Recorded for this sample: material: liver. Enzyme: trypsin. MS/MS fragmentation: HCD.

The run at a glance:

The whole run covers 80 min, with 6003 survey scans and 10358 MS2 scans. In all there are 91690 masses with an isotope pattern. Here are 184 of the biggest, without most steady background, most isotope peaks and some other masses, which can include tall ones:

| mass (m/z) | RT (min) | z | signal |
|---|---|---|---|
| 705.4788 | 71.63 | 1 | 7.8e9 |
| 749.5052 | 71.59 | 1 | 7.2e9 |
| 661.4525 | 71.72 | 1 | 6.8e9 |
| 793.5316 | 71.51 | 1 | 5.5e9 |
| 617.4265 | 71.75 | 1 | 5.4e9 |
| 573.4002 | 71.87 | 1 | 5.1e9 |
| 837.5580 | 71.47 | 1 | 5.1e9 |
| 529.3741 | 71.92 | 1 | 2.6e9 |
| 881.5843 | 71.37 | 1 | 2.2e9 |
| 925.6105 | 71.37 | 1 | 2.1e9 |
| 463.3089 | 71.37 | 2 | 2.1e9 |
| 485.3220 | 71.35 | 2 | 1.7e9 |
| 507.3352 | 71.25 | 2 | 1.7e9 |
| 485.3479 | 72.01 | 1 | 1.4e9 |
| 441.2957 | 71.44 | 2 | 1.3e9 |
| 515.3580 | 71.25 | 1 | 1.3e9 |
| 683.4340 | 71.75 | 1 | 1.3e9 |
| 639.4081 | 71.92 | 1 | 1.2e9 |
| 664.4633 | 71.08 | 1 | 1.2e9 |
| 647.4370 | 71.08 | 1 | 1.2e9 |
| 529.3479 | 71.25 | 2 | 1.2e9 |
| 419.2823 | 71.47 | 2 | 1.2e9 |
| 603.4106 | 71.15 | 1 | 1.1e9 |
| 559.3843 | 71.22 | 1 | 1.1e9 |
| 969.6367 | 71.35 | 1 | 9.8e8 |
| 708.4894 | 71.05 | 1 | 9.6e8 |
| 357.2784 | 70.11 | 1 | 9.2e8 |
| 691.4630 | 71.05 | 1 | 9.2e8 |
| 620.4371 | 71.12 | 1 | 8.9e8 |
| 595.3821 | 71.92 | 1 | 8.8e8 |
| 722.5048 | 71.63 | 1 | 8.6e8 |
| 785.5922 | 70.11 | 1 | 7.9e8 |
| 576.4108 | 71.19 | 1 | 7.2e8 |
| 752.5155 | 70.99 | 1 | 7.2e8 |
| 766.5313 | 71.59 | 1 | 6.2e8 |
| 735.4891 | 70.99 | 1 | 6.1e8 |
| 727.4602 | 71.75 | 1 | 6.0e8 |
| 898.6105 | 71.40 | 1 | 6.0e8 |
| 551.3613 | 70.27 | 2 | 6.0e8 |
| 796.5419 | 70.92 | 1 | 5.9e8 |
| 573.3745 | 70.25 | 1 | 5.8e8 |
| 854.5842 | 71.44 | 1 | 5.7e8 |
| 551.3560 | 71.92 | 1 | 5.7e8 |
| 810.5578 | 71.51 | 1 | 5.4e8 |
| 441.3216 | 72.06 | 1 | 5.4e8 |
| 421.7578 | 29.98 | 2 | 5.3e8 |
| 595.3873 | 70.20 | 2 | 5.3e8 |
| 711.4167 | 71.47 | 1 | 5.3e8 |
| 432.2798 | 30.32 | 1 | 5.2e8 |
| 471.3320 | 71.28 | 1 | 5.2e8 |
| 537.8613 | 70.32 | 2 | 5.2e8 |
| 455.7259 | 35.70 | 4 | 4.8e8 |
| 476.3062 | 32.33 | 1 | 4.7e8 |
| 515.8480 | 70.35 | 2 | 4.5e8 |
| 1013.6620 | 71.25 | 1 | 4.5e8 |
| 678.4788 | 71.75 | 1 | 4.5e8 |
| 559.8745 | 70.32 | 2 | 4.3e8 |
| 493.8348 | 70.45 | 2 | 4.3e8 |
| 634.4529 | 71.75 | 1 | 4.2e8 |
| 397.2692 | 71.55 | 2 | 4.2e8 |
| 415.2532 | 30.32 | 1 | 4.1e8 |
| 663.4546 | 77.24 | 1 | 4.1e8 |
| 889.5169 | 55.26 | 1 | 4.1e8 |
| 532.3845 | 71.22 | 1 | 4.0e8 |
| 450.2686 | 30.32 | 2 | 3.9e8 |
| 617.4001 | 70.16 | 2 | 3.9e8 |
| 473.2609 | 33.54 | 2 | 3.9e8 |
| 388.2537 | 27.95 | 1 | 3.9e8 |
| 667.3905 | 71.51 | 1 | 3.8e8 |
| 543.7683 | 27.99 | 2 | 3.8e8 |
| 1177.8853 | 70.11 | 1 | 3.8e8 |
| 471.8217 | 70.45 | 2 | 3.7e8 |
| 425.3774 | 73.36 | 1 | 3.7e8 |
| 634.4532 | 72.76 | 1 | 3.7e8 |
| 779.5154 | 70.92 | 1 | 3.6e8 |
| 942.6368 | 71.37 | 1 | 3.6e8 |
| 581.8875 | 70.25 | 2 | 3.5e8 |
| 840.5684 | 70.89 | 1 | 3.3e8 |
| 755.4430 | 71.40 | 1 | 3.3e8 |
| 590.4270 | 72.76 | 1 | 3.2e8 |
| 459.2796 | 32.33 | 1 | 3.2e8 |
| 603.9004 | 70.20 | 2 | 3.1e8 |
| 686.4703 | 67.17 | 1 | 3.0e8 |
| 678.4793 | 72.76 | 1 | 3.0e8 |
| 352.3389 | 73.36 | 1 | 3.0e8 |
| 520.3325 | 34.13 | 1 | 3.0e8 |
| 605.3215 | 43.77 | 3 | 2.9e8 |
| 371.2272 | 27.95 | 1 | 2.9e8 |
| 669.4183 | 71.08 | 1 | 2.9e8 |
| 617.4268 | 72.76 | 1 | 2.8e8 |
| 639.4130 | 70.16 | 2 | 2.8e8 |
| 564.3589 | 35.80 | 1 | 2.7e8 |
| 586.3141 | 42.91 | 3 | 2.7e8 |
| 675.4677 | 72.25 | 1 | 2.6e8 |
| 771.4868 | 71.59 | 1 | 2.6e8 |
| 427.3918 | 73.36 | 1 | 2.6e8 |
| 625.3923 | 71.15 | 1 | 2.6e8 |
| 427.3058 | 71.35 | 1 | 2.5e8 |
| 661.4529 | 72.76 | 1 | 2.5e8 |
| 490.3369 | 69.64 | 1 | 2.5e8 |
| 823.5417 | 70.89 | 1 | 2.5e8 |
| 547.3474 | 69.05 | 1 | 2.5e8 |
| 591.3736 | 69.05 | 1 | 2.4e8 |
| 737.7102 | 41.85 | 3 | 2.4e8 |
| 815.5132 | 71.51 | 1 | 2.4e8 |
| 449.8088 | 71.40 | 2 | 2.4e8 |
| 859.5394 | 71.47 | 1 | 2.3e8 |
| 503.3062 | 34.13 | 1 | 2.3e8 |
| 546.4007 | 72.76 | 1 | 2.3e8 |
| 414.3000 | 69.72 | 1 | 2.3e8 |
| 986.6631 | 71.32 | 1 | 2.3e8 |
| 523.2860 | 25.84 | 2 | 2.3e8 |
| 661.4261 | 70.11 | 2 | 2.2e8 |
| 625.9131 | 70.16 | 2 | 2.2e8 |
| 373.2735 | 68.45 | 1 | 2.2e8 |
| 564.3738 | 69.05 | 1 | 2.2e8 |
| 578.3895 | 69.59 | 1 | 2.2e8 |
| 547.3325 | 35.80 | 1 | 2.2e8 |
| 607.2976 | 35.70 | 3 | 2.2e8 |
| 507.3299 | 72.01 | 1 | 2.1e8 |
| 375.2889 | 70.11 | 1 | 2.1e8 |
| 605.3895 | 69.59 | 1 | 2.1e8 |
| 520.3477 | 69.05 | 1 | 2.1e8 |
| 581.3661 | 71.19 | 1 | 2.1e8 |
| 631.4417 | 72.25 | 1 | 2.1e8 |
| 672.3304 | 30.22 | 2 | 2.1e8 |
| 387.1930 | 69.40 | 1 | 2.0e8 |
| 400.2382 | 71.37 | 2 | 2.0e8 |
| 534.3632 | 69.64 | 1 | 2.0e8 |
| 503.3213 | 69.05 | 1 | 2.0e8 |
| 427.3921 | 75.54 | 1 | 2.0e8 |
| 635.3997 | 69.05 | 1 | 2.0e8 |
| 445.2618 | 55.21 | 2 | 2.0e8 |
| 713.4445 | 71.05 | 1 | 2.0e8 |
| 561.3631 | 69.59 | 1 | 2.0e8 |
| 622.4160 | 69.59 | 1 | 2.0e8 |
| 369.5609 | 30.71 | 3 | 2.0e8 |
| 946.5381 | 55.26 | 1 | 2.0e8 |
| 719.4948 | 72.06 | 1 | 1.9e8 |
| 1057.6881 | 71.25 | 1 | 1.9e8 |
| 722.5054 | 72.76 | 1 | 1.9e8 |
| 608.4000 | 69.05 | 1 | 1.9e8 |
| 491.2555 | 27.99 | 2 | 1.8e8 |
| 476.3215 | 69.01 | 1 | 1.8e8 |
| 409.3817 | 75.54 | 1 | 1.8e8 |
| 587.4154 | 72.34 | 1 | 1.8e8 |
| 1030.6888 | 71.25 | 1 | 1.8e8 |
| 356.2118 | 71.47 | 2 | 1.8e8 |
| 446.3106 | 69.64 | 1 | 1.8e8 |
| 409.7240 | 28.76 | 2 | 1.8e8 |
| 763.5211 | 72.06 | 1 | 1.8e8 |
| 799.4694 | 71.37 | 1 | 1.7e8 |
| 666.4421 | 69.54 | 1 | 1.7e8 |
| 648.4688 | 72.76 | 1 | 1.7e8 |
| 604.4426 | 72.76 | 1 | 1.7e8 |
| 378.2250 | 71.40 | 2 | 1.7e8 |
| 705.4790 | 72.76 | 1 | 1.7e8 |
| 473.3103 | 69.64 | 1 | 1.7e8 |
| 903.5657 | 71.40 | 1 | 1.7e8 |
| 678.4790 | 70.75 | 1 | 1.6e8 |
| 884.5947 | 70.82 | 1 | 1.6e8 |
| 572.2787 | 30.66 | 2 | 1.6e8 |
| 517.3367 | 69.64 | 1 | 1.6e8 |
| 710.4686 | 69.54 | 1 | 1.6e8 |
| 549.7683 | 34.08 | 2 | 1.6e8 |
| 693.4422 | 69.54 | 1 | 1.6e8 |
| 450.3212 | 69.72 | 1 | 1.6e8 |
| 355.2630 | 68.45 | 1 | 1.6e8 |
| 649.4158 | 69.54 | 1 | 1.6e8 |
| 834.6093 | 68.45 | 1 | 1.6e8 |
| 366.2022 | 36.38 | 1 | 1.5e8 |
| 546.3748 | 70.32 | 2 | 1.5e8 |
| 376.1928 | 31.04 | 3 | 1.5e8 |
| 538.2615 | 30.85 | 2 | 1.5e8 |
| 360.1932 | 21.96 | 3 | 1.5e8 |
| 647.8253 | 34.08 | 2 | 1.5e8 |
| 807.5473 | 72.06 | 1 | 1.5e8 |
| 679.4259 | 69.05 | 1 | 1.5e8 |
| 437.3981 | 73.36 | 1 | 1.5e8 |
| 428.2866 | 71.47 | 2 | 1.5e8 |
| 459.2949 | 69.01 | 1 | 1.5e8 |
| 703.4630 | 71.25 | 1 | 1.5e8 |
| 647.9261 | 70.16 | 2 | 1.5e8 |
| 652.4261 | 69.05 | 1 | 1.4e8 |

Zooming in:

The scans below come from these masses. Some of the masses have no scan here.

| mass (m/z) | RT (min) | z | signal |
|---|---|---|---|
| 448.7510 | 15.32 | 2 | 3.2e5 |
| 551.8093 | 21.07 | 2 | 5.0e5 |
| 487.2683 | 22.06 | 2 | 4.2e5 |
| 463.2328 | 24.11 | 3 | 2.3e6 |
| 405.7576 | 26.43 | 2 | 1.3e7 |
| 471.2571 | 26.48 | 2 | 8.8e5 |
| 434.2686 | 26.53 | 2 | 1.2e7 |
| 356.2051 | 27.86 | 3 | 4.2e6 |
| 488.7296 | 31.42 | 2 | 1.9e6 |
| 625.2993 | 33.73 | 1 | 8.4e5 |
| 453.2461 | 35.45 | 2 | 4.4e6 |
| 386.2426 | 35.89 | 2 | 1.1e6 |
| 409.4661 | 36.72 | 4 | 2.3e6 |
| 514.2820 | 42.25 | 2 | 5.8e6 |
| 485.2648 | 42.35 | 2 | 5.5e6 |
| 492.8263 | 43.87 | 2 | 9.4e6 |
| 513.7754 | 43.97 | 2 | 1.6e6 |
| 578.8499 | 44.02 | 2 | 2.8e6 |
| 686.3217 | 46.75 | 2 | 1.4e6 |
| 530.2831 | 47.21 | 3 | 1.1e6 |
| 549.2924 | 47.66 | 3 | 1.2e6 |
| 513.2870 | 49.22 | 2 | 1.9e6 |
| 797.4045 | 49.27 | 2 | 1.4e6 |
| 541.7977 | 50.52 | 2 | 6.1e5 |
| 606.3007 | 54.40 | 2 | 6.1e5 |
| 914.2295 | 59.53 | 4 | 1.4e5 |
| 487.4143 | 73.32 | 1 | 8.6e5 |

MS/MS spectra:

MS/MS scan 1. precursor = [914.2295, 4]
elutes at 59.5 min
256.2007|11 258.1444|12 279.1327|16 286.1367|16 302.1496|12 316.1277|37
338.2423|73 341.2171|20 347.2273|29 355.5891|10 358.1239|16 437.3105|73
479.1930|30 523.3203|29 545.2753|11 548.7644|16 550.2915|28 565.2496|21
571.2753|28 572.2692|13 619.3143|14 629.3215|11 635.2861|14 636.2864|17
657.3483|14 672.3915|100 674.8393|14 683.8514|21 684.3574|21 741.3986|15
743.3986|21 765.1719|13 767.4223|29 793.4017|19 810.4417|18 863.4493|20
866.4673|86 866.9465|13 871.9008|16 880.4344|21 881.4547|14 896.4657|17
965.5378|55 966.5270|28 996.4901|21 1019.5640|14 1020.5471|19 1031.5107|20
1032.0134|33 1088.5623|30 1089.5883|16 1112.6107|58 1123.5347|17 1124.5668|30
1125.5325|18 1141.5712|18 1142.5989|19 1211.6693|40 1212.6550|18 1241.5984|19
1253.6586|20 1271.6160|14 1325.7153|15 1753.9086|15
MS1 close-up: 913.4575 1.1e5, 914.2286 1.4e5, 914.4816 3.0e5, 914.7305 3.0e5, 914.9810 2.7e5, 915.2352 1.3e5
Interpreted peaks:
y6 672.3915
y8 866.4673
y10 1112.6107
y9 965.5378
y11 1211.6693
y20(2+) M+1 1032.0134
b10 1124.5668
int. PKPIS 523.3203
y3 347.2273
b12(2+) M+1 684.3574
b8 880.4344
b12(2+) 683.8514
y20(2+) 1031.5107
int. NLL 341.2171
y32(3+) 1142.5989
b7 793.4017
b3 358.1239
b12-18(2+) 674.8393
Peptide: [Acetyl]-ADEPKPISPFKNLLAGGFGGMC[Carbamidomethyl]LVFVGHPLDTVK
Chance of being right: 0.35
Competing matches: other (0.65)

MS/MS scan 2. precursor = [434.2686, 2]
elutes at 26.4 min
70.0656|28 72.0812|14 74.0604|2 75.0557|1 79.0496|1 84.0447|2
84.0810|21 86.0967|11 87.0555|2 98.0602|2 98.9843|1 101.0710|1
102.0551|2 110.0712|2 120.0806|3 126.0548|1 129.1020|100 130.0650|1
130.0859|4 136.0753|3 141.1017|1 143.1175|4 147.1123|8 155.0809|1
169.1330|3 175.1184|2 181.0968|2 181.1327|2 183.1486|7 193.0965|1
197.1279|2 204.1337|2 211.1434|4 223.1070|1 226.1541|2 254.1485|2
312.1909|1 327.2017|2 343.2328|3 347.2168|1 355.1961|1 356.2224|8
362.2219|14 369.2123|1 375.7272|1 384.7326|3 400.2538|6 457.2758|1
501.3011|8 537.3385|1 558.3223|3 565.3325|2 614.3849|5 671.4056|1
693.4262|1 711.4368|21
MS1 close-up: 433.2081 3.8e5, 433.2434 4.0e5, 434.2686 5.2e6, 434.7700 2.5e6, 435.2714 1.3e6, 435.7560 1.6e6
Interpreted peaks:
a1 129.1020
P immonium 70.0656
y7 711.4368
K-17 immonium 84.0810
V immonium 72.0812
L/I immonium 86.0967
y5 501.3011
y7(2+) 356.2224
y1 147.1123
int. PL-28 183.1486
y4 400.2538
y6 614.3849
y1-17 130.0859
int. PL 211.1434
y3 343.2328
int. PV-28 169.1330
int. PV 197.1279
a2 226.1541
b2 254.1485
int. PLTGPV 565.3325
T immonium 74.0604
int. PLT 312.1909
int. PLTG 369.2123
y7-18(2+) 347.2168
y7-18 693.4262
int. TGPV 355.1961
int. GP 155.0809
Peptide: [Carbamidomethyl]-VPLTGPVK
Chance of being right: 0.75
Competing matches: other (0.25)

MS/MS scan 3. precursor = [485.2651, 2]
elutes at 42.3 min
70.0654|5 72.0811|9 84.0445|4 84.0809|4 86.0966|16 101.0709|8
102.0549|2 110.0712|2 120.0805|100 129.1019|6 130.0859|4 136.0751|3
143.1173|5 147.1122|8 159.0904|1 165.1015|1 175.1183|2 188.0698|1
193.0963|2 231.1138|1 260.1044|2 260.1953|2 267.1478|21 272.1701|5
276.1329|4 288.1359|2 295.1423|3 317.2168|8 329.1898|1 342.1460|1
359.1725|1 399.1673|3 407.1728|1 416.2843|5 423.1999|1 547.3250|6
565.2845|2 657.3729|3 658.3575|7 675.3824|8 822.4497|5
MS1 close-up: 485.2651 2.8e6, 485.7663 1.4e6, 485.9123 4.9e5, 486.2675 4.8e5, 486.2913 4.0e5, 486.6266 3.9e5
Interpreted peaks:
F immonium 120.0805
a2 267.1478
L/I immonium 86.0966
V immonium 72.0811
y6 675.3824
Q immonium 101.0709
y3 317.2168
y1 147.1122
y6-17 658.3575
y5 547.3250
y1-18 129.1019
y7 822.4497
y4 416.2843
K-17 immonium 84.0809
y1-17 130.0859
Q-17 immonium 84.0445
int. FQ 276.1329
b2 295.1423
y2 260.1953
int. QM 260.1044
int. MVG 288.1359
b3 423.1999
int. FQM 407.1728
int. QMV 359.1725
int. MV 231.1138
Peptide: FFQMVGLK
Chance of being right: 0.99

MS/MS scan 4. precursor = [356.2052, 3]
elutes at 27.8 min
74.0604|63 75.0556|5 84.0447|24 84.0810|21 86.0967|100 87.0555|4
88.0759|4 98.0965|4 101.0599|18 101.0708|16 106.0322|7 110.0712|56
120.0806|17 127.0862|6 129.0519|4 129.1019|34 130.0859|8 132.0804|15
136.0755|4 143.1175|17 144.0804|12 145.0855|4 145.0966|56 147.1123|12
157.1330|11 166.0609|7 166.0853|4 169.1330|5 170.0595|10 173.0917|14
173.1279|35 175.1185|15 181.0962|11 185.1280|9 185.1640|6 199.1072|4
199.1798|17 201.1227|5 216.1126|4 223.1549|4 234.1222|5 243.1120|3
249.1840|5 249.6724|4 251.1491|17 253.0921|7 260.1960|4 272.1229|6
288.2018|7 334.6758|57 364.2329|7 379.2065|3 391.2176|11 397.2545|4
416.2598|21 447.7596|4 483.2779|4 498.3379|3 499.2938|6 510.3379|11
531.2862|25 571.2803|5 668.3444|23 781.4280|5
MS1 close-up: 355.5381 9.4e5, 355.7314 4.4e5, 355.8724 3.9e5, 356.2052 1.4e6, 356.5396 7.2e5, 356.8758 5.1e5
Interpreted peaks:
L/I immonium 86.0967
a1 74.0604
y6(2+) 334.6758
H immonium 110.0712
a2 145.0966
y5 531.2862
y6 668.3444
y4 416.2598
int. IH 251.1491
y1 175.1185
b2 173.0917
int. AL-28 157.1330
y7(2+) 391.2176
int. AL 185.1280
int. LIH 364.2329
int. HD 253.0921
y7 781.4280
y8(2+) 447.7596
y9(2+) 483.2779
int. IH-28 223.1549
Peptide: TALIHDGLAR
Chance of being right: 0.99

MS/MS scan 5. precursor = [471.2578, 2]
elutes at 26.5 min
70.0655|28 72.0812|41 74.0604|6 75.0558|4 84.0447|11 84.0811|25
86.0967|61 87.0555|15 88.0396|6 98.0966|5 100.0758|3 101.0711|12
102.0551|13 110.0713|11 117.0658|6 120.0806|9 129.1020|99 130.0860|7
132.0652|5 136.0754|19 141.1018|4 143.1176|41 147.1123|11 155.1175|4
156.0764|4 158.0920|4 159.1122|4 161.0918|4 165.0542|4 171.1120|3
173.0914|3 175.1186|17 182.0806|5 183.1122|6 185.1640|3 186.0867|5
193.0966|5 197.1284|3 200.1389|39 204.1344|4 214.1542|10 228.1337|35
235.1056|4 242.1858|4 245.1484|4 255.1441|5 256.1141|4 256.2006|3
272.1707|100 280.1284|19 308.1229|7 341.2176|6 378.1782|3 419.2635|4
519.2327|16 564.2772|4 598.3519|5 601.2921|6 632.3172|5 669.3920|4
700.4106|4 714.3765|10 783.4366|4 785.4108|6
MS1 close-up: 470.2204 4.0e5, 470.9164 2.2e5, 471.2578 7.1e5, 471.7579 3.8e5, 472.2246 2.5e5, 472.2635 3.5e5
Interpreted peaks:
y2 272.1707
a1 129.1020
L/I immonium 86.0967
V immonium 72.0812
a2 200.1389
b2 228.1337
P immonium 70.0655
y1 175.1186
y6 714.3765
b3 341.2176
D immonium 88.0396
y7 785.4108
y5 601.2921
y2-17 255.1441
y1-17 158.0920
Peptide: [Carbamidomethyl]-VAIVDDPR
Chance of being right: 0.90

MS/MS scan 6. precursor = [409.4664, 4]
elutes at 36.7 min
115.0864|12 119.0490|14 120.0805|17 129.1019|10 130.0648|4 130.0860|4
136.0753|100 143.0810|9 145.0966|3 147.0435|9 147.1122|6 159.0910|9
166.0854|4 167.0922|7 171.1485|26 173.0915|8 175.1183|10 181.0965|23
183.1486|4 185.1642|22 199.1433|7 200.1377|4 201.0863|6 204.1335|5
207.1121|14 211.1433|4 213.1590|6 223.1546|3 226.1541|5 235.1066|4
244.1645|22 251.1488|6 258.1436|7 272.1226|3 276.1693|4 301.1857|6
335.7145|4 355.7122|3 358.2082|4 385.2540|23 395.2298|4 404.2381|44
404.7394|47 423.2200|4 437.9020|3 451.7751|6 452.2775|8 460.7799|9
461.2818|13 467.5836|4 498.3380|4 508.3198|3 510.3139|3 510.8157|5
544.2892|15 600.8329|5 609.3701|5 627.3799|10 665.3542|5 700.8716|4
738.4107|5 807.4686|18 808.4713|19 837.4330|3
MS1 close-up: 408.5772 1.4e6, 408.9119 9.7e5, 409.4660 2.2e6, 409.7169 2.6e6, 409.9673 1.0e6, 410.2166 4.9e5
Interpreted peaks:
Y immonium 136.0753
y2 244.1645
y4 544.2892
a2 207.1121
y1-18 129.1019
W immonium 159.0910
y1 147.1122
y2-18 226.1541
y9(2+) 600.8329
y10(2+) 665.3542
y11(2+) 700.8716
y11(3+) 467.5836
y1-17 130.0860
b2 235.1066
y3 358.2082
y6 837.4330
int. AAE 272.1226
Peptide: YAAELHLVH[Carbamidomethyl]WNPK
Chance of being right: 0.65
Competing matches: YAAELH[Carbamidomethyl]LVHWNPK (0.05); other (0.30)

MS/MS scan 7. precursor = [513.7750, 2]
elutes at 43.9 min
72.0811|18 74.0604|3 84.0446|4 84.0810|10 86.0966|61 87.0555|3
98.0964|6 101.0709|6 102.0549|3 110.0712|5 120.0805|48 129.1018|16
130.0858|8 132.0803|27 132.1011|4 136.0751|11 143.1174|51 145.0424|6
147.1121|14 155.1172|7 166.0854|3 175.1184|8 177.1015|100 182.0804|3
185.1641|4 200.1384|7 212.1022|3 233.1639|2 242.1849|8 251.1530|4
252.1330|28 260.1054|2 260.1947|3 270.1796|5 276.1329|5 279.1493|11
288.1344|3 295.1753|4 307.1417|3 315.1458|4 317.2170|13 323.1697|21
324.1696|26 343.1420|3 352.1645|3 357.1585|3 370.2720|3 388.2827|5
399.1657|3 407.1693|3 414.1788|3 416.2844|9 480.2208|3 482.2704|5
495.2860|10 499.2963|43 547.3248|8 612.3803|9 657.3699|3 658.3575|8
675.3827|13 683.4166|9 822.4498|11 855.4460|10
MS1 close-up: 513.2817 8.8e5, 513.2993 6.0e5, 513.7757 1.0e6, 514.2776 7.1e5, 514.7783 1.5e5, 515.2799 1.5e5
Against scan 3, the neutral mass is about 57.02 Da heavier. The peaks in common include scan 3's y1, y2, y3, y4, y5, y6 and y7. Moved by the same mass: that scan's b2 to 352.1645, b3 to 480.2208.
Interpreted peaks:
a1 177.1015
L/I immonium 86.0966
F immonium 120.0805
a2 324.1696
V immonium 72.0811
y1-18 129.1018
y1 147.1121
y6 675.3827
y3 317.2170
y7 822.4498
K-17 immonium 84.0810
y4 416.2844
y5 547.3248
y2-18 242.1849
y6-17 658.3575
y1-17 130.0858
Q immonium 101.0709
int. FQ 276.1329
int. VGL 270.1796
Q-17 immonium 84.0446
y2 260.1947
b3 480.2208
b2 352.1645
int. MVG 288.1344
int. QM 260.1054
Peptide: [Carbamidomethyl]-FFQMVGLK
Chance of being right: 0.85
Competing matches: other (0.15)

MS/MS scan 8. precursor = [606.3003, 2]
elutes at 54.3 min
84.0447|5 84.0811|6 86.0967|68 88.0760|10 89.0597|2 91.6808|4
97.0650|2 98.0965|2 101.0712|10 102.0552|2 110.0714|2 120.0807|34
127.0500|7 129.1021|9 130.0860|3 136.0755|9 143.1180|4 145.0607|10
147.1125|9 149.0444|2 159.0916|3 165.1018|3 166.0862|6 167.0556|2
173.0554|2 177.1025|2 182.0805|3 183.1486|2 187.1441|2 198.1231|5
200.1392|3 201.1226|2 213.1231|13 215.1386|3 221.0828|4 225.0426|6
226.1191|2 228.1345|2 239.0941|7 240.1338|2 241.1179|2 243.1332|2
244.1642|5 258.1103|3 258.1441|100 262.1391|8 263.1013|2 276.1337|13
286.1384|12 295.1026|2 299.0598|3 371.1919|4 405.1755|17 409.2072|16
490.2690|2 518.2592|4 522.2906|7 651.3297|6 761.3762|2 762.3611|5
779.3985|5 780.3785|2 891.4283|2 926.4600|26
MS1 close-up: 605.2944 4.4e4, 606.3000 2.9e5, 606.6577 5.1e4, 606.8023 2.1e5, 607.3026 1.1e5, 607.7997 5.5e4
Interpreted peaks:
a2 258.1441
L/I immonium 86.0967
F immonium 120.0807
y7 926.4600
int. FQE 405.1755
y3 409.2072
int. FQ 276.1337
b2 286.1384
Q immonium 101.0712
a1 145.0607
y1 147.1125
y1-18 129.1021
y2 262.1391
y4 522.2906
y5 651.3297
K-17 immonium 84.0811
y6 779.3985
E-18 immonium 84.0447
y6-17 762.3611
int. QEI 371.1919
int. IFQE 518.2592
int. QE 258.1103
int. EI-28 215.1386
y1-17 130.0860
y6-18 761.3762
E immonium 102.0552
int. EI 243.1332
int. FD 263.1013
b1 173.0554
Peptide: [Carbamidomethyl]-DIFQEIFDK
Chance of being right: 0.85
Competing matches: other (0.15)

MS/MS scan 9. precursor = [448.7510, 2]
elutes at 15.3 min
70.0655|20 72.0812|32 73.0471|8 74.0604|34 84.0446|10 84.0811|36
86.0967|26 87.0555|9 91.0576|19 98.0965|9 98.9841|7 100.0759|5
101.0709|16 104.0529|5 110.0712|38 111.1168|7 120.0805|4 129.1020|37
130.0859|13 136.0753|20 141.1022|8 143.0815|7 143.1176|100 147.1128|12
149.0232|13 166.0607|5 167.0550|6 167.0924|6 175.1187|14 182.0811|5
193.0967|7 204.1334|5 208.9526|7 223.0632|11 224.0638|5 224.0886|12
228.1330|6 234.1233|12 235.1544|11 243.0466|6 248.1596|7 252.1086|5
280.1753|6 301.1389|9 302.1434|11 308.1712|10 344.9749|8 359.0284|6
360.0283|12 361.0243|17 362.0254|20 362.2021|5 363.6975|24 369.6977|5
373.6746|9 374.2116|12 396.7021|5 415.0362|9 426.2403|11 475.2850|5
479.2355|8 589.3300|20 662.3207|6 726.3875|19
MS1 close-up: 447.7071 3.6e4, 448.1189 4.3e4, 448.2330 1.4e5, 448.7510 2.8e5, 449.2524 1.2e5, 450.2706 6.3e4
Interpreted peaks:
a1 143.1176
H immonium 110.0712
y1-18 129.1020
K-17 immonium 84.0811
T immonium 74.0604
L/I immonium 86.0967
y6(2+) 363.6975
y5 589.3300
y6 726.3875
y1-17 130.0859
y1 147.1128
b2 308.1712
N immonium 87.0555
int. HNLN 479.2355
y2 248.1596
a2 280.1753
y3 362.2021
y4 475.2850
Peptide: [Carbamidomethyl]-LHNLNTK
Chance of being right: 0.90

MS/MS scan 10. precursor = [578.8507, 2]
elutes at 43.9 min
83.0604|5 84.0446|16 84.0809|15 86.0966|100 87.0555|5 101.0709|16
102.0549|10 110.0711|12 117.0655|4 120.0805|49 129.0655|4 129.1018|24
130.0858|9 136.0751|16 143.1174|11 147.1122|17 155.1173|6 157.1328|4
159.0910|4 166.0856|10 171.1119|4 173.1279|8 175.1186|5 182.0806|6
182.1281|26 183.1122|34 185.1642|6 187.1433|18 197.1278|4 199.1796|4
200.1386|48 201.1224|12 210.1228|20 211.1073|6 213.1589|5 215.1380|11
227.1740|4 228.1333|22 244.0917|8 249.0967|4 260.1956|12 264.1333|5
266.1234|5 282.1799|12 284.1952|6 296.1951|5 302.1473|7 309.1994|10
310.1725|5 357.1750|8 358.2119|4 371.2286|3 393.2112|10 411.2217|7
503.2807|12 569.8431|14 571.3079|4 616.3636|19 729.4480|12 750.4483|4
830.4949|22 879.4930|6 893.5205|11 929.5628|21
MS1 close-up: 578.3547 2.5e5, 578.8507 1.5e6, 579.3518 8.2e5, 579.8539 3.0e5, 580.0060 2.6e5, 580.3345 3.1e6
Interpreted peaks:
L/I immonium 86.0966
a2 200.1386
int. VT-18 183.1122
y1-18 129.1018
b2 228.1333
y7 830.4949
y8 929.5628
b2-18 210.1228
y5 616.3636
int. TL-28 187.1433
y1 147.1122
a1 101.0709
E-18 immonium 84.0446
K-17 immonium 84.0809
precursor-18(2+) 569.8431
y2 260.1956
y6 729.4480
int. VT 201.1224
y4 503.2807
int. TL 215.1380
E immonium 102.0549
y1-17 130.0858
int. VT-28 173.1279
int. NE 244.0917
int. LNE 357.1750
b4-17 411.2217
b2-17 211.1073
b8-18 879.4930
N immonium 87.0555
b3-17 310.1725
int. LL-28 199.1796
int. TL-18 197.1278
int. LL 227.1740
b7-18 750.4483
y3-18 371.2286
Peptide: QVVTLLNELK
Chance of being right: 0.99

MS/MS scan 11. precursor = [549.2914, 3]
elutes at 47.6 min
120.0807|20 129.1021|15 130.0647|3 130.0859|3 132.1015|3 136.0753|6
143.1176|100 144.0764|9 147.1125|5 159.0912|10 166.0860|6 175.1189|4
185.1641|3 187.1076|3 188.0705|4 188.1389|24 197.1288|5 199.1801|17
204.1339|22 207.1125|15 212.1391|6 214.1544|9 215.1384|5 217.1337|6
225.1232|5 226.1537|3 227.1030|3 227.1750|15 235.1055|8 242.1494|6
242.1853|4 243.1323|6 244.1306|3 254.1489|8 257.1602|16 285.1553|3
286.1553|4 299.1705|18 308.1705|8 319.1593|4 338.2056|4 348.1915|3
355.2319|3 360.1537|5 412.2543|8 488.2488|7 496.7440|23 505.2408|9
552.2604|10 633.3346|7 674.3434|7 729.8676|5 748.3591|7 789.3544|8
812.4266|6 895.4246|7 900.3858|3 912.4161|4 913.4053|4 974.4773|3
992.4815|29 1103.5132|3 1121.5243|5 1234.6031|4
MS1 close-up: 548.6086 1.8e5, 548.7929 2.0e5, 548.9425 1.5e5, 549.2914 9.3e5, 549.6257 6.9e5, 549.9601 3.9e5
Interpreted peaks:
a1 143.1176
y8 992.4815
y8(2+) 496.7440
y2 204.1339
F immonium 120.0807
b2 299.1705
int. LL-28 199.1801
int. LL 227.1750
y1-18 129.1021
y9-18(2+) 552.2604
W immonium 159.0912
int. QL-28 214.1544
y4 505.2408
b3 412.2543
int. PFDKWD 789.3544
y6 748.3591
y11(2+) 674.3434
y5 633.3346
int. PFDK 488.2488
y7 895.4246
int. LE 243.1323
int. QL 242.1494
int. LE-28 215.1384
int. PFD 360.1537
y12-17(2+) 729.8676
y9 1121.5243
y1 147.1125
int. LE-18 225.1232
y3 319.1593
y10 1234.6031
y9-18 1103.5132
int. EP 227.1030
int. DK 244.1306
y8-18 974.4773
int. QLL 355.2319
y2-17 187.1076
y1-17 130.0859
Peptide: [Carbamidomethyl]-LQLLEPFDKWDGK
Chance of being right: 0.70
Competing matches: other (0.30)

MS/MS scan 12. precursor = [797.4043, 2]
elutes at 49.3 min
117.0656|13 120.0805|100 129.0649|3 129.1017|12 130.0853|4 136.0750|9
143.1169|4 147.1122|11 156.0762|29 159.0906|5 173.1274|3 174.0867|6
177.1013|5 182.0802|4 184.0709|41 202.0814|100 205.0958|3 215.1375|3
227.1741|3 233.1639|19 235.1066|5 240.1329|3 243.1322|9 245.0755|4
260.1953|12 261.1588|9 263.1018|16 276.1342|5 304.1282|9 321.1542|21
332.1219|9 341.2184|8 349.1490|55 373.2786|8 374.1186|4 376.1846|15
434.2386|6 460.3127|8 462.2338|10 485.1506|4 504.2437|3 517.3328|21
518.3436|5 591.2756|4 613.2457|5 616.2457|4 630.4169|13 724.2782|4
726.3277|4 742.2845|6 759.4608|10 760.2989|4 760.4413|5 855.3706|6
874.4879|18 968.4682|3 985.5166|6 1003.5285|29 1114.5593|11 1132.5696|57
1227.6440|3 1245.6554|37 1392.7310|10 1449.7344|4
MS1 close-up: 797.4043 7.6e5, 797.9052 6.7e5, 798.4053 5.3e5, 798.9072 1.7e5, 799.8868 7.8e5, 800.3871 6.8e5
Interpreted peaks:
F immonium 120.0805
b2 202.0814
y10 1132.5696
b3 349.1490
b2-18 184.0709
y11 1245.6554
y9 1003.5285
a3 321.1542
y5 517.3328
int. FI-28 233.1639
y8 874.4879
y6 630.4169
a1 117.0656
y2 260.1953
y1-18 129.1017
y10-18 1114.5593
y1 147.1122
b4 462.2338
y7 759.4608
y12 1392.7310
int. IE 243.1322
int. FI 261.1588
y3 373.2786
y4 460.3127
a2 174.0867
a4 434.2386
y9-18 985.5166
int. GF-28 177.1013
y1-17 130.0853
y13 1449.7344
int. EED 374.1186
int. ED 245.0755
b5 591.2756
int. IE-28 215.1375
int. IL 227.1741
y11-18 1227.6440
int. GF 205.0958
Peptide: [Carbamidomethyl]-SGFIEEDELGSILK
Chance of being right: 0.90

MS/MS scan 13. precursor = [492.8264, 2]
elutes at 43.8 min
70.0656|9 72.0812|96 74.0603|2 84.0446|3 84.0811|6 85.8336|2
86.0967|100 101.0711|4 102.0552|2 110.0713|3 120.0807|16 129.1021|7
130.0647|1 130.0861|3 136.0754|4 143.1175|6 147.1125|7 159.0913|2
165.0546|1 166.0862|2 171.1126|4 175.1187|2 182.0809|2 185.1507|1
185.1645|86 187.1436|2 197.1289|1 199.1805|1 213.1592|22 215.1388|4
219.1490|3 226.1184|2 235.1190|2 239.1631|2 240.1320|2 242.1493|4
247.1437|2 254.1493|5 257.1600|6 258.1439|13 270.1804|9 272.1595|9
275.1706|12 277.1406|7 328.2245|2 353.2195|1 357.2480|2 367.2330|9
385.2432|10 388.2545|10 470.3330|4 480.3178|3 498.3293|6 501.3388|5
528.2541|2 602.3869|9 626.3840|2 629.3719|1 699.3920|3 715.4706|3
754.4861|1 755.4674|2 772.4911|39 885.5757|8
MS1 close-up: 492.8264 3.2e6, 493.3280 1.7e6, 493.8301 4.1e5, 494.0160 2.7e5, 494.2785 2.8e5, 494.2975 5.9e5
Interpreted peaks:
L/I immonium 86.0967
V immonium 72.0812
a2 185.1645
y7 772.4911
b2 213.1592
y2-17 258.1439
y2 275.1706
y3 388.2545
int. LGLT 385.2432
y5 602.3869
b3 270.1804
int. GLT 272.1595
y8 885.5757
y1-18 129.1021
y1 147.1125
int. LG-28 143.1175
K-17 immonium 84.0811
y2-18 257.1600
y4 501.3388
int. GLT-18 254.1493
int. LT 215.1388
int. LQ 242.1493
int. LG 171.1126
Q immonium 101.0711
y1-17 130.0861
y6 715.4706
Q-17 immonium 84.0446
int. LT-28 187.1436
T immonium 74.0603
y7-17 755.4674
int. LTL 328.2245
y7-18 754.4861
int. LT-18 197.1289
Peptide: VLGLTLLQK
Chance of being right: 0.99

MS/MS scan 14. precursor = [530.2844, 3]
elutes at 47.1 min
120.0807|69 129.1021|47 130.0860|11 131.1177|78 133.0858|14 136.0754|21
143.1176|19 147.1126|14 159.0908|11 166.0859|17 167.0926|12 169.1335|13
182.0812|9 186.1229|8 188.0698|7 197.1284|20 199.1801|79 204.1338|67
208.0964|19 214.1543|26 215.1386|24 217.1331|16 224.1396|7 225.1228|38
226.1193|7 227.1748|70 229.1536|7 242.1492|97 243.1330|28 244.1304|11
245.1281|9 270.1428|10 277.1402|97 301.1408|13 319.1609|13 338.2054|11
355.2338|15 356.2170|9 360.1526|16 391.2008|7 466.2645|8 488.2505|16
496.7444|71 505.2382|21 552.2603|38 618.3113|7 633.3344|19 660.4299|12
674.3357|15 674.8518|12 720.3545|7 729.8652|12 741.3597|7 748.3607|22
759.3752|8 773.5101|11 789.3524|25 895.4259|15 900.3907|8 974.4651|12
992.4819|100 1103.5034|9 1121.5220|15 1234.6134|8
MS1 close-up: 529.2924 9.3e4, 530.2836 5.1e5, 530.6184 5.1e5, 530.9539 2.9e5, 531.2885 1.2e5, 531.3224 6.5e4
Interpreted peaks:
y8 992.4819
b2 242.1492
int. LL-28 199.1801
y8(2+) 496.7444
int. LL 227.1748
F immonium 120.0807
y2 204.1338
y1-18 129.1021
y9-18(2+) 552.2603
b2-17 225.1228
int. LE 243.1330
a2 214.1543
int. PFDKWD 789.3524
int. LE-28 215.1386
y6 748.3607
y4 505.2382
y5 633.3344
int. PFDK 488.2505
int. PFD 360.1526
int. PF-28 217.1331
b3 355.2338
y7 895.4259
y9 1121.5220
y1 147.1126
y3 319.1609
y12-17(2+) 729.8652
y8-18 974.4651
b3-17 338.2054
y1-17 130.0860
int. DK 244.1304
W immonium 159.0908
int. PF 245.1281
int. LLE 356.2170
y9-18 1103.5034
y2-18 186.1229
y10 1234.6134
b2-18 224.1396
Peptide: LQLLEPFDKWDGK
Chance of being right: 0.99

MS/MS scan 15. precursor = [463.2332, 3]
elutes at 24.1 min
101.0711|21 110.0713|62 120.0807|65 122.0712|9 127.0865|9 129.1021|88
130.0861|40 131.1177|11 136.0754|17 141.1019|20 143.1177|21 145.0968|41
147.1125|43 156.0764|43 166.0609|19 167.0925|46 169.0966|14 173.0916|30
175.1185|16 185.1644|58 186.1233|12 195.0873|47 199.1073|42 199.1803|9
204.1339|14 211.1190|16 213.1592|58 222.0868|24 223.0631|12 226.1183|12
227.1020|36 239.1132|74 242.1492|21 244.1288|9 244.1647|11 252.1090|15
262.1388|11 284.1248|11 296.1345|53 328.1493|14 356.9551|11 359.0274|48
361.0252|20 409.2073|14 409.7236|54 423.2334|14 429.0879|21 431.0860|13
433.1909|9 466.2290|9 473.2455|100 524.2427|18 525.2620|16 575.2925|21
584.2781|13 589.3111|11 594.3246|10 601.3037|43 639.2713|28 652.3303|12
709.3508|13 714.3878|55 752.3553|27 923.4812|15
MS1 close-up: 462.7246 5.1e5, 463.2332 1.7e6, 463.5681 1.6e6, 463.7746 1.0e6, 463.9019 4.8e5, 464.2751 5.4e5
Interpreted peaks:
y1-18 129.1021
b2 239.1132
F immonium 120.0807
H immonium 110.0713
y1 147.1125
y1-17 130.0861
y9(2+) 575.2925
a2 211.1190
y7 923.4812
y3 409.2073
int. PET 328.1493
y5 709.3508
y2 262.1388
y4 594.3246
y2-18 244.1288
Peptide: THPETLDK[Carbamidomethyl]FDK
Chance of being right: 0.65
Competing matches: THPETLD[Carbamidomethyl]KFDK (0.05); other (0.30)

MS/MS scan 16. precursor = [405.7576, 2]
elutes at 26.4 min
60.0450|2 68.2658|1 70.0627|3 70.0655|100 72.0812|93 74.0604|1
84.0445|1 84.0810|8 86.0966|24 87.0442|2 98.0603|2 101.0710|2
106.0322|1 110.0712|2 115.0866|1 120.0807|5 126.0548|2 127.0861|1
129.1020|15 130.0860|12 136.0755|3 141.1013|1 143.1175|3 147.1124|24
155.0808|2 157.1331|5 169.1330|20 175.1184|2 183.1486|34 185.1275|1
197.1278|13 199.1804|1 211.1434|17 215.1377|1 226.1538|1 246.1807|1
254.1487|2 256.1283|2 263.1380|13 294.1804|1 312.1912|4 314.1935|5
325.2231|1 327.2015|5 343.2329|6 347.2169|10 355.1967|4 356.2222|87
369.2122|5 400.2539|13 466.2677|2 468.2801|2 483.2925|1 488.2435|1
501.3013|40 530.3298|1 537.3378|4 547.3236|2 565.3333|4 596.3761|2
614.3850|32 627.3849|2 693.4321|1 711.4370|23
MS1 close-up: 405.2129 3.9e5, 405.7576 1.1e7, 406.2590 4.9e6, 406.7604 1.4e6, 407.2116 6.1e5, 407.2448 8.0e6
Interpreted peaks:
P immonium 70.0655
V immonium 72.0812
y7(2+) 356.2222
y5 501.3013
int. PL-28 183.1486
y6 614.3850
y1 147.1124
L/I immonium 86.0966
y7 711.4370
a2 169.1330
int. PL 211.1434
y1-18 129.1020
b2 197.1278
y4 400.2539
y1-17 130.0860
y7-18(2+) 347.2169
K-17 immonium 84.0810
y3 343.2329
int. PLTG 369.2122
b6 565.3333
int. PLT 312.1912
int. TGPV 355.1967
a6 537.3378
int. GP 155.0808
int. GPV 254.1487
b5 468.2801
y6-18 596.3761
int. TGP 256.1283
int. PLTGP 466.2677
b6-18 547.3236
int. LT 215.1377
y7-18 693.4321
T immonium 74.0604
int. GP-28 127.0861
y2 246.1807
int. PLT-18 294.1804
y5-18 483.2925
y3-18 325.2231
Peptide: VPLTGPVK
Chance of being right: 0.99

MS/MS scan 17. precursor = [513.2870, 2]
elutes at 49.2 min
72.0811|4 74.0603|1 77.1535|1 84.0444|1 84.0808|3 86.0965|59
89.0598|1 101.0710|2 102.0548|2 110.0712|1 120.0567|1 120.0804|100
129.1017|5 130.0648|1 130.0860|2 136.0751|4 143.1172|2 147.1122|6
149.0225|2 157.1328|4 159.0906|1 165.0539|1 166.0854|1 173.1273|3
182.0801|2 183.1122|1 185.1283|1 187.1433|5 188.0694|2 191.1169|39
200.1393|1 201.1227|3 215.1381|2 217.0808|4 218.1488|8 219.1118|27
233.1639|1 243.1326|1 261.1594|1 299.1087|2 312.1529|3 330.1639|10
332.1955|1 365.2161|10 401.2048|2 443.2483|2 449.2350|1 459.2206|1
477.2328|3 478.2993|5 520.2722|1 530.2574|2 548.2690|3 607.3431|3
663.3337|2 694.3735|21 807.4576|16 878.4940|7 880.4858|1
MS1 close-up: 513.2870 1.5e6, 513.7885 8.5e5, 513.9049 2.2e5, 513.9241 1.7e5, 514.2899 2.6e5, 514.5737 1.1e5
Interpreted peaks:
F immonium 120.0804
L/I immonium 86.0965
a2 191.1169
b2 219.1118
y6 694.3735
y7 807.4576
int. ISE 330.1639
y3 365.2161
y2 218.1488
y8 878.4940
y1 147.1122
y1-18 129.1017
y4 478.2993
int. SE 217.0808
int. AI-28 157.1328
y5 607.3431
y2-17 201.1227
int. ISE-18 312.1529
K-17 immonium 84.0808
b5 548.2690
int. SELF 477.2328
y1-17 130.0860
int. ISEL 443.2483
int. EL-28 215.1381
E immonium 102.0548
b5-18 530.2574
E-18 immonium 84.0444
int. LF 261.1594
y2-18 200.1393
int. AI 185.1283
int. EL 243.1326
int. LF-28 233.1639
b3 332.1955
a5 520.2722
Peptide: FAISELFAK
Chance of being right: 0.99

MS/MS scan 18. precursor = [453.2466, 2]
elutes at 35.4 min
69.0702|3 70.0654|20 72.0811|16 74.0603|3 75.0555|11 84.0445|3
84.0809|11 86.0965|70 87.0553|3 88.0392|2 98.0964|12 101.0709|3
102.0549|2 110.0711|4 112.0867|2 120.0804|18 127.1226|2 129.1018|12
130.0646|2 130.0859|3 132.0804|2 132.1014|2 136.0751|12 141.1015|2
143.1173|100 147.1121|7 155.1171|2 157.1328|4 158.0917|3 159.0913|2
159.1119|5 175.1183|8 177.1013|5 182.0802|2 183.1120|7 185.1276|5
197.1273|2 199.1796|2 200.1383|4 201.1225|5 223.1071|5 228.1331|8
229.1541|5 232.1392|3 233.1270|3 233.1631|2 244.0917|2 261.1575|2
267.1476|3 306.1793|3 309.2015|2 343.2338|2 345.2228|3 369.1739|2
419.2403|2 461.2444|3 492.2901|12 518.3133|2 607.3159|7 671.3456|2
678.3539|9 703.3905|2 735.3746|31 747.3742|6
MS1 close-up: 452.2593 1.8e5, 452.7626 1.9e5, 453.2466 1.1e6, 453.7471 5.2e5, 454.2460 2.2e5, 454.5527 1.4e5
Interpreted peaks:
a1 143.1173
L/I immonium 86.0965
y7 735.3746
F immonium 120.0804
y4 492.2901
y6 678.3539
b2 228.1331
y1 175.1183
y5 607.3159
a2 200.1383
y2 232.1392
y1-17 158.0917
y3 345.2228
int. FL-28 233.1631
int. FL 261.1575
D immonium 88.0392
R-17 immonium 112.0867
int. GAD 244.0917
Peptide: [Carbamidomethyl]-IGADFLGR
Chance of being right: 0.85
Competing matches: other (0.15)

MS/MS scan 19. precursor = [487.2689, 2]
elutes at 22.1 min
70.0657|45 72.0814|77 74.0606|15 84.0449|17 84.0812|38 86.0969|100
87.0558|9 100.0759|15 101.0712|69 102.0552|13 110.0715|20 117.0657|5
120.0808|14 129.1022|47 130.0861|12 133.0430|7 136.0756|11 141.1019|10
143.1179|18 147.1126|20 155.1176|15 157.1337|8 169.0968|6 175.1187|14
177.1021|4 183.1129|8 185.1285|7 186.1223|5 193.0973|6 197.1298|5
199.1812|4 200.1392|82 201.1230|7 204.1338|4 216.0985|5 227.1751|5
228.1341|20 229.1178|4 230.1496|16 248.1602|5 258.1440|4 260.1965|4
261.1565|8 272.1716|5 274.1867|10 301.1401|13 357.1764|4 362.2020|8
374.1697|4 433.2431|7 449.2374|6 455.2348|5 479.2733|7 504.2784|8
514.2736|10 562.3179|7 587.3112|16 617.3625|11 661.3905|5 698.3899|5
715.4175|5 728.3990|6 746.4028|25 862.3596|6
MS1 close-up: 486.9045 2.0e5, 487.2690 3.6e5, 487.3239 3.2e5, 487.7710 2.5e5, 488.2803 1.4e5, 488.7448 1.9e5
Interpreted peaks:
L/I immonium 86.0969
a2 200.1392
V immonium 72.0814
a1 101.0712
y1-18 129.1022
K-17 immonium 84.0812
y7 746.4028
y1 147.1126
b2 228.1341
E-18 immonium 84.0449
y2-18 230.1496
T immonium 74.0606
E immonium 102.0552
y1-17 130.0861
y6 617.3625
N immonium 87.0558
y5 504.2784
int. LA-28 157.1337
y3 362.2020
int. LA 185.1285
y4 433.2431
int. VE-28 201.1230
y7-18 728.3990
int. NT 216.0985
y2 248.1602
int. VE 229.1178
b3 357.1764
Peptide: [Carbamidomethyl]-AVELAANTK
Chance of being right: 0.70
Competing matches: other (0.30)

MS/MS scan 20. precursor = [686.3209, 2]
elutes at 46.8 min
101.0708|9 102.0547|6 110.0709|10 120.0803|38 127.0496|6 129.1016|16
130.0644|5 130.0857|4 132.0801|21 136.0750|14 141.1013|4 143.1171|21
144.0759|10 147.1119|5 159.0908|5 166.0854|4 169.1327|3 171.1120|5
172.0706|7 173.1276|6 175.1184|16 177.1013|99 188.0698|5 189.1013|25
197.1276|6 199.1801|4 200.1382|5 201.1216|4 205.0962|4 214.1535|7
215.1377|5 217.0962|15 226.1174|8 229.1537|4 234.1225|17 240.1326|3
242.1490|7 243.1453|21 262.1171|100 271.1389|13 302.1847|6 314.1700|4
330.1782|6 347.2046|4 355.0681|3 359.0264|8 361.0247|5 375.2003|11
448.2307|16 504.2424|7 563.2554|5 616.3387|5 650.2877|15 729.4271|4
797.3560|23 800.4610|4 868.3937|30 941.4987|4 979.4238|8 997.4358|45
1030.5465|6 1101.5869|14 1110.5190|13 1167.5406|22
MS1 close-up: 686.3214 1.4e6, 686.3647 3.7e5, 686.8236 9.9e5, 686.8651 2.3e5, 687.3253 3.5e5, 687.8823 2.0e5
Interpreted peaks:
b2 262.1171
a1 177.1013
y8 997.4358
F immonium 120.0803
y7 868.3937
y6 797.3560
y10 1167.5406
int. GI-28 143.1171
a2 234.1225
y1 175.1184
y3 448.2307
y5 650.2877
y9 1110.5190
b3 375.2003
y8-18 979.4238
b4 504.2424
E immonium 102.0547
int. GI 171.1120
y4 563.2554
a3 347.2046
b1 205.0962
int. IEA 314.1700
Peptide: [Carbamidomethyl]-FGIEAFSDC[Carbamidomethyl]LR
Chance of being right: 0.85
Competing matches: other (0.15)

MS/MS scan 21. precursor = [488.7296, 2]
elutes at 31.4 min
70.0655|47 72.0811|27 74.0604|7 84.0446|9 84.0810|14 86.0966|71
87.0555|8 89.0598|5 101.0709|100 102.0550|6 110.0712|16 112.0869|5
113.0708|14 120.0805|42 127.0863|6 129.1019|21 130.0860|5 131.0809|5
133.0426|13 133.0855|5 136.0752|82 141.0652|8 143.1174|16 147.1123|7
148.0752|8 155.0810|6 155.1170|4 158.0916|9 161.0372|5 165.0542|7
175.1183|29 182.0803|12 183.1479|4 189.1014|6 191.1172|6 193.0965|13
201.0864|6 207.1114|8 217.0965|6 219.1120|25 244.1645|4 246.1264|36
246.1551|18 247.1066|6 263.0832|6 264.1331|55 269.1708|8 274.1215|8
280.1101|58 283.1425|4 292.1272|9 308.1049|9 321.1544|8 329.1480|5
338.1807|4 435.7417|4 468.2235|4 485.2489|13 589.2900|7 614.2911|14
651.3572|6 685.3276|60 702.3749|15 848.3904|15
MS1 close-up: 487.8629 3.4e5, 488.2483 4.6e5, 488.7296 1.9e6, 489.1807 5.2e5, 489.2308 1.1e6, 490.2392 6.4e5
Interpreted peaks:
a1 101.0709
Y immonium 136.0752
y5 685.3276
a2 264.1331
F immonium 120.0805
y1 175.1183
y6 848.3904
y4 614.2911
y3 485.2489
b2 292.1272
E-18 immonium 84.0446
y1-17 158.0916
y2-17 321.1544
E immonium 102.0550
int. AE 201.0864
R-17 immonium 112.0869
y2 338.1807
y3-17 468.2235
Peptide: [Carbamidomethyl]-AYAEFYR
Chance of being right: 0.85
Competing matches: other (0.15)

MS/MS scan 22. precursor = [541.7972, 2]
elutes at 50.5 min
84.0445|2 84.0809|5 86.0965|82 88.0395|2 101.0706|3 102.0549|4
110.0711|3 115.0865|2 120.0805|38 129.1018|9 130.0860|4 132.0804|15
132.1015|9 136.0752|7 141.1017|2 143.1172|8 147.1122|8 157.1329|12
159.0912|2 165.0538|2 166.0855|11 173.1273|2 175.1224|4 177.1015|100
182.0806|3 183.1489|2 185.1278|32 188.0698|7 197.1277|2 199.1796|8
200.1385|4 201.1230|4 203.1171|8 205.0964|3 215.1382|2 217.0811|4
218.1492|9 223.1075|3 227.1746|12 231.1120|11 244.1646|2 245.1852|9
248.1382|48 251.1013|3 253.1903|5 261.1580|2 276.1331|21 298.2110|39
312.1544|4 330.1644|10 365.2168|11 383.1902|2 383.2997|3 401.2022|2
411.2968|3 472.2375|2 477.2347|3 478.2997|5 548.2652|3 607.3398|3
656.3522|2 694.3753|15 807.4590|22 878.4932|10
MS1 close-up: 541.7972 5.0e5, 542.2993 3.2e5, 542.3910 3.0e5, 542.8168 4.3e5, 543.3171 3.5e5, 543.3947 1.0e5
Compared with scan 17, the neutral mass is about 57.02 Da heavier. The peaks in common include scan 17's y1, y2, y3, y4, y5, y6, y7 and y8. Moved by the same mass: that scan's b2 to 276.1331.
Interpreted peaks:
a1 177.1015
L/I immonium 86.0965
a2 248.1382
F immonium 120.0805
int. AI 185.1278
y7 807.4590
b2 276.1331
y6 694.3753
int. AI-28 157.1329
y3 365.2168
int. ISE 330.1644
y8 878.4932
y2 218.1492
y1-18 129.1018
y1 147.1122
y4 478.2997
K-17 immonium 84.0809
int. ISE-18 312.1544
y2-17 201.1230
y1-17 130.0860
int. SE 217.0811
E immonium 102.0549
y2-18 200.1385
int. SELF 477.2347
y5 607.3398
b1 205.0964
int. LF 261.1580
E-18 immonium 84.0445
int. AISE 401.2022
Peptide: [Carbamidomethyl]-FAISELFAK
Chance of being right: 0.85
Competing matches: other (0.15)

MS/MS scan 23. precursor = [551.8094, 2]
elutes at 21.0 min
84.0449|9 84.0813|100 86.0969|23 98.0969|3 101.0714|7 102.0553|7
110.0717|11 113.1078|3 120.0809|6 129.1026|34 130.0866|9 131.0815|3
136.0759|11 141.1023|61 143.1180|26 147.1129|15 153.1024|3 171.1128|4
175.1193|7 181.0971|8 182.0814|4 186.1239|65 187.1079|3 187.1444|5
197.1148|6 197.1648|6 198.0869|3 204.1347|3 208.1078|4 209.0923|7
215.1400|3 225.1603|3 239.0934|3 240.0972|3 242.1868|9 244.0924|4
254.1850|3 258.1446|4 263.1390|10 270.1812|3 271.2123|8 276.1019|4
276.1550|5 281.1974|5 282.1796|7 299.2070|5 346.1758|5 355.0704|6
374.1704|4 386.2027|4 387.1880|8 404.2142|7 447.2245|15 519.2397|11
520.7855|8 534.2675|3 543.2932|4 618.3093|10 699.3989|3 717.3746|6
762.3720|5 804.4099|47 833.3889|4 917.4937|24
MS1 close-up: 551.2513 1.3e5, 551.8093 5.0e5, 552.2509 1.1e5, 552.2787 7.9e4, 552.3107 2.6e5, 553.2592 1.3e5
Interpreted peaks:
K-17 immonium 84.0813
b1 186.1239
y7 804.4099
y1-18 129.1026
y8 917.4937
L/I immonium 86.0969
y1 147.1129
y4 519.2397
y5 618.3093
y1-17 130.0866
E-18 immonium 84.0449
a2 271.2123
y3-17 387.1880
b2-17 282.1796
y3 404.2142
Q immonium 101.0714
E immonium 102.0553
y6 717.3746
b2 299.2070
y2 276.1550
b2-18 281.1974
y3-18 386.2027
y2-18 258.1446
precursor-17(2+) 543.2932
b6 699.3989
Peptide: [Carbamidomethyl]-KLSVVDQEK
Chance of being right: 0.85
Competing matches: K[Carbamidomethyl]LSVVDQEK (0.05)

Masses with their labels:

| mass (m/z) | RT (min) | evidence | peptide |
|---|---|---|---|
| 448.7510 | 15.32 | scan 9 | [Carbamidomethyl]-LHNLNTK |
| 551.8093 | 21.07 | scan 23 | [Carbamidomethyl]-KLSVVDQEK (site uncertain) |
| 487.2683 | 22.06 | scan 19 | [Carbamidomethyl]-AVELAANTK (uncertain) |
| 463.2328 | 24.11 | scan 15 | THPETLDK[Carbamidomethyl]FDK (uncertain) |
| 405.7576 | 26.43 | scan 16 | VPLTGPVK |
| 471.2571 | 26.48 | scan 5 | [Carbamidomethyl]-VAIVDDPR |
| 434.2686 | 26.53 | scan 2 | [Carbamidomethyl]-VPLTGPVK (uncertain) |
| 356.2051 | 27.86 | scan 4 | TALIHDGLAR |
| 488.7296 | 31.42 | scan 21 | [Carbamidomethyl]-AYAEFYR |
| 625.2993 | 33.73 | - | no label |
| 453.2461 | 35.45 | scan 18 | [Carbamidomethyl]-IGADFLGR |
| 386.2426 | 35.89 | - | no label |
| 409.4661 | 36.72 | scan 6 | YAAELHLVH[Carbamidomethyl]WNPK (uncertain) |
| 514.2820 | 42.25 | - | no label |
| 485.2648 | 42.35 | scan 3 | FFQMVGLK |
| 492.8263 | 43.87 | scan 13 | VLGLTLLQK |
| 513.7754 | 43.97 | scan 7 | [Carbamidomethyl]-FFQMVGLK |
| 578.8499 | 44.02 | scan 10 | QVVTLLNELK |
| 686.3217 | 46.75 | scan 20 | [Carbamidomethyl]-FGIEAFSDC[Carbamidomethyl]LR |
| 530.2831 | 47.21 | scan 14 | LQLLEPFDKWDGK |
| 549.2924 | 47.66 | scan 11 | [Carbamidomethyl]-LQLLEPFDKWDGK (uncertain) |
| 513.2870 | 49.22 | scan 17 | FAISELFAK |
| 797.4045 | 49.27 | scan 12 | [Carbamidomethyl]-SGFIEEDELGSILK |
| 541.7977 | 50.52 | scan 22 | [Carbamidomethyl]-FAISELFAK |
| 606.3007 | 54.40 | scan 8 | [Carbamidomethyl]-DIFQEIFDK |
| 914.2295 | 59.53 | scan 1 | [Acetyl]-ADEPKPISPFKNLLAGGFGGMC[Carbamidomethyl]LVFVGHPLDTVK (only a guess) |
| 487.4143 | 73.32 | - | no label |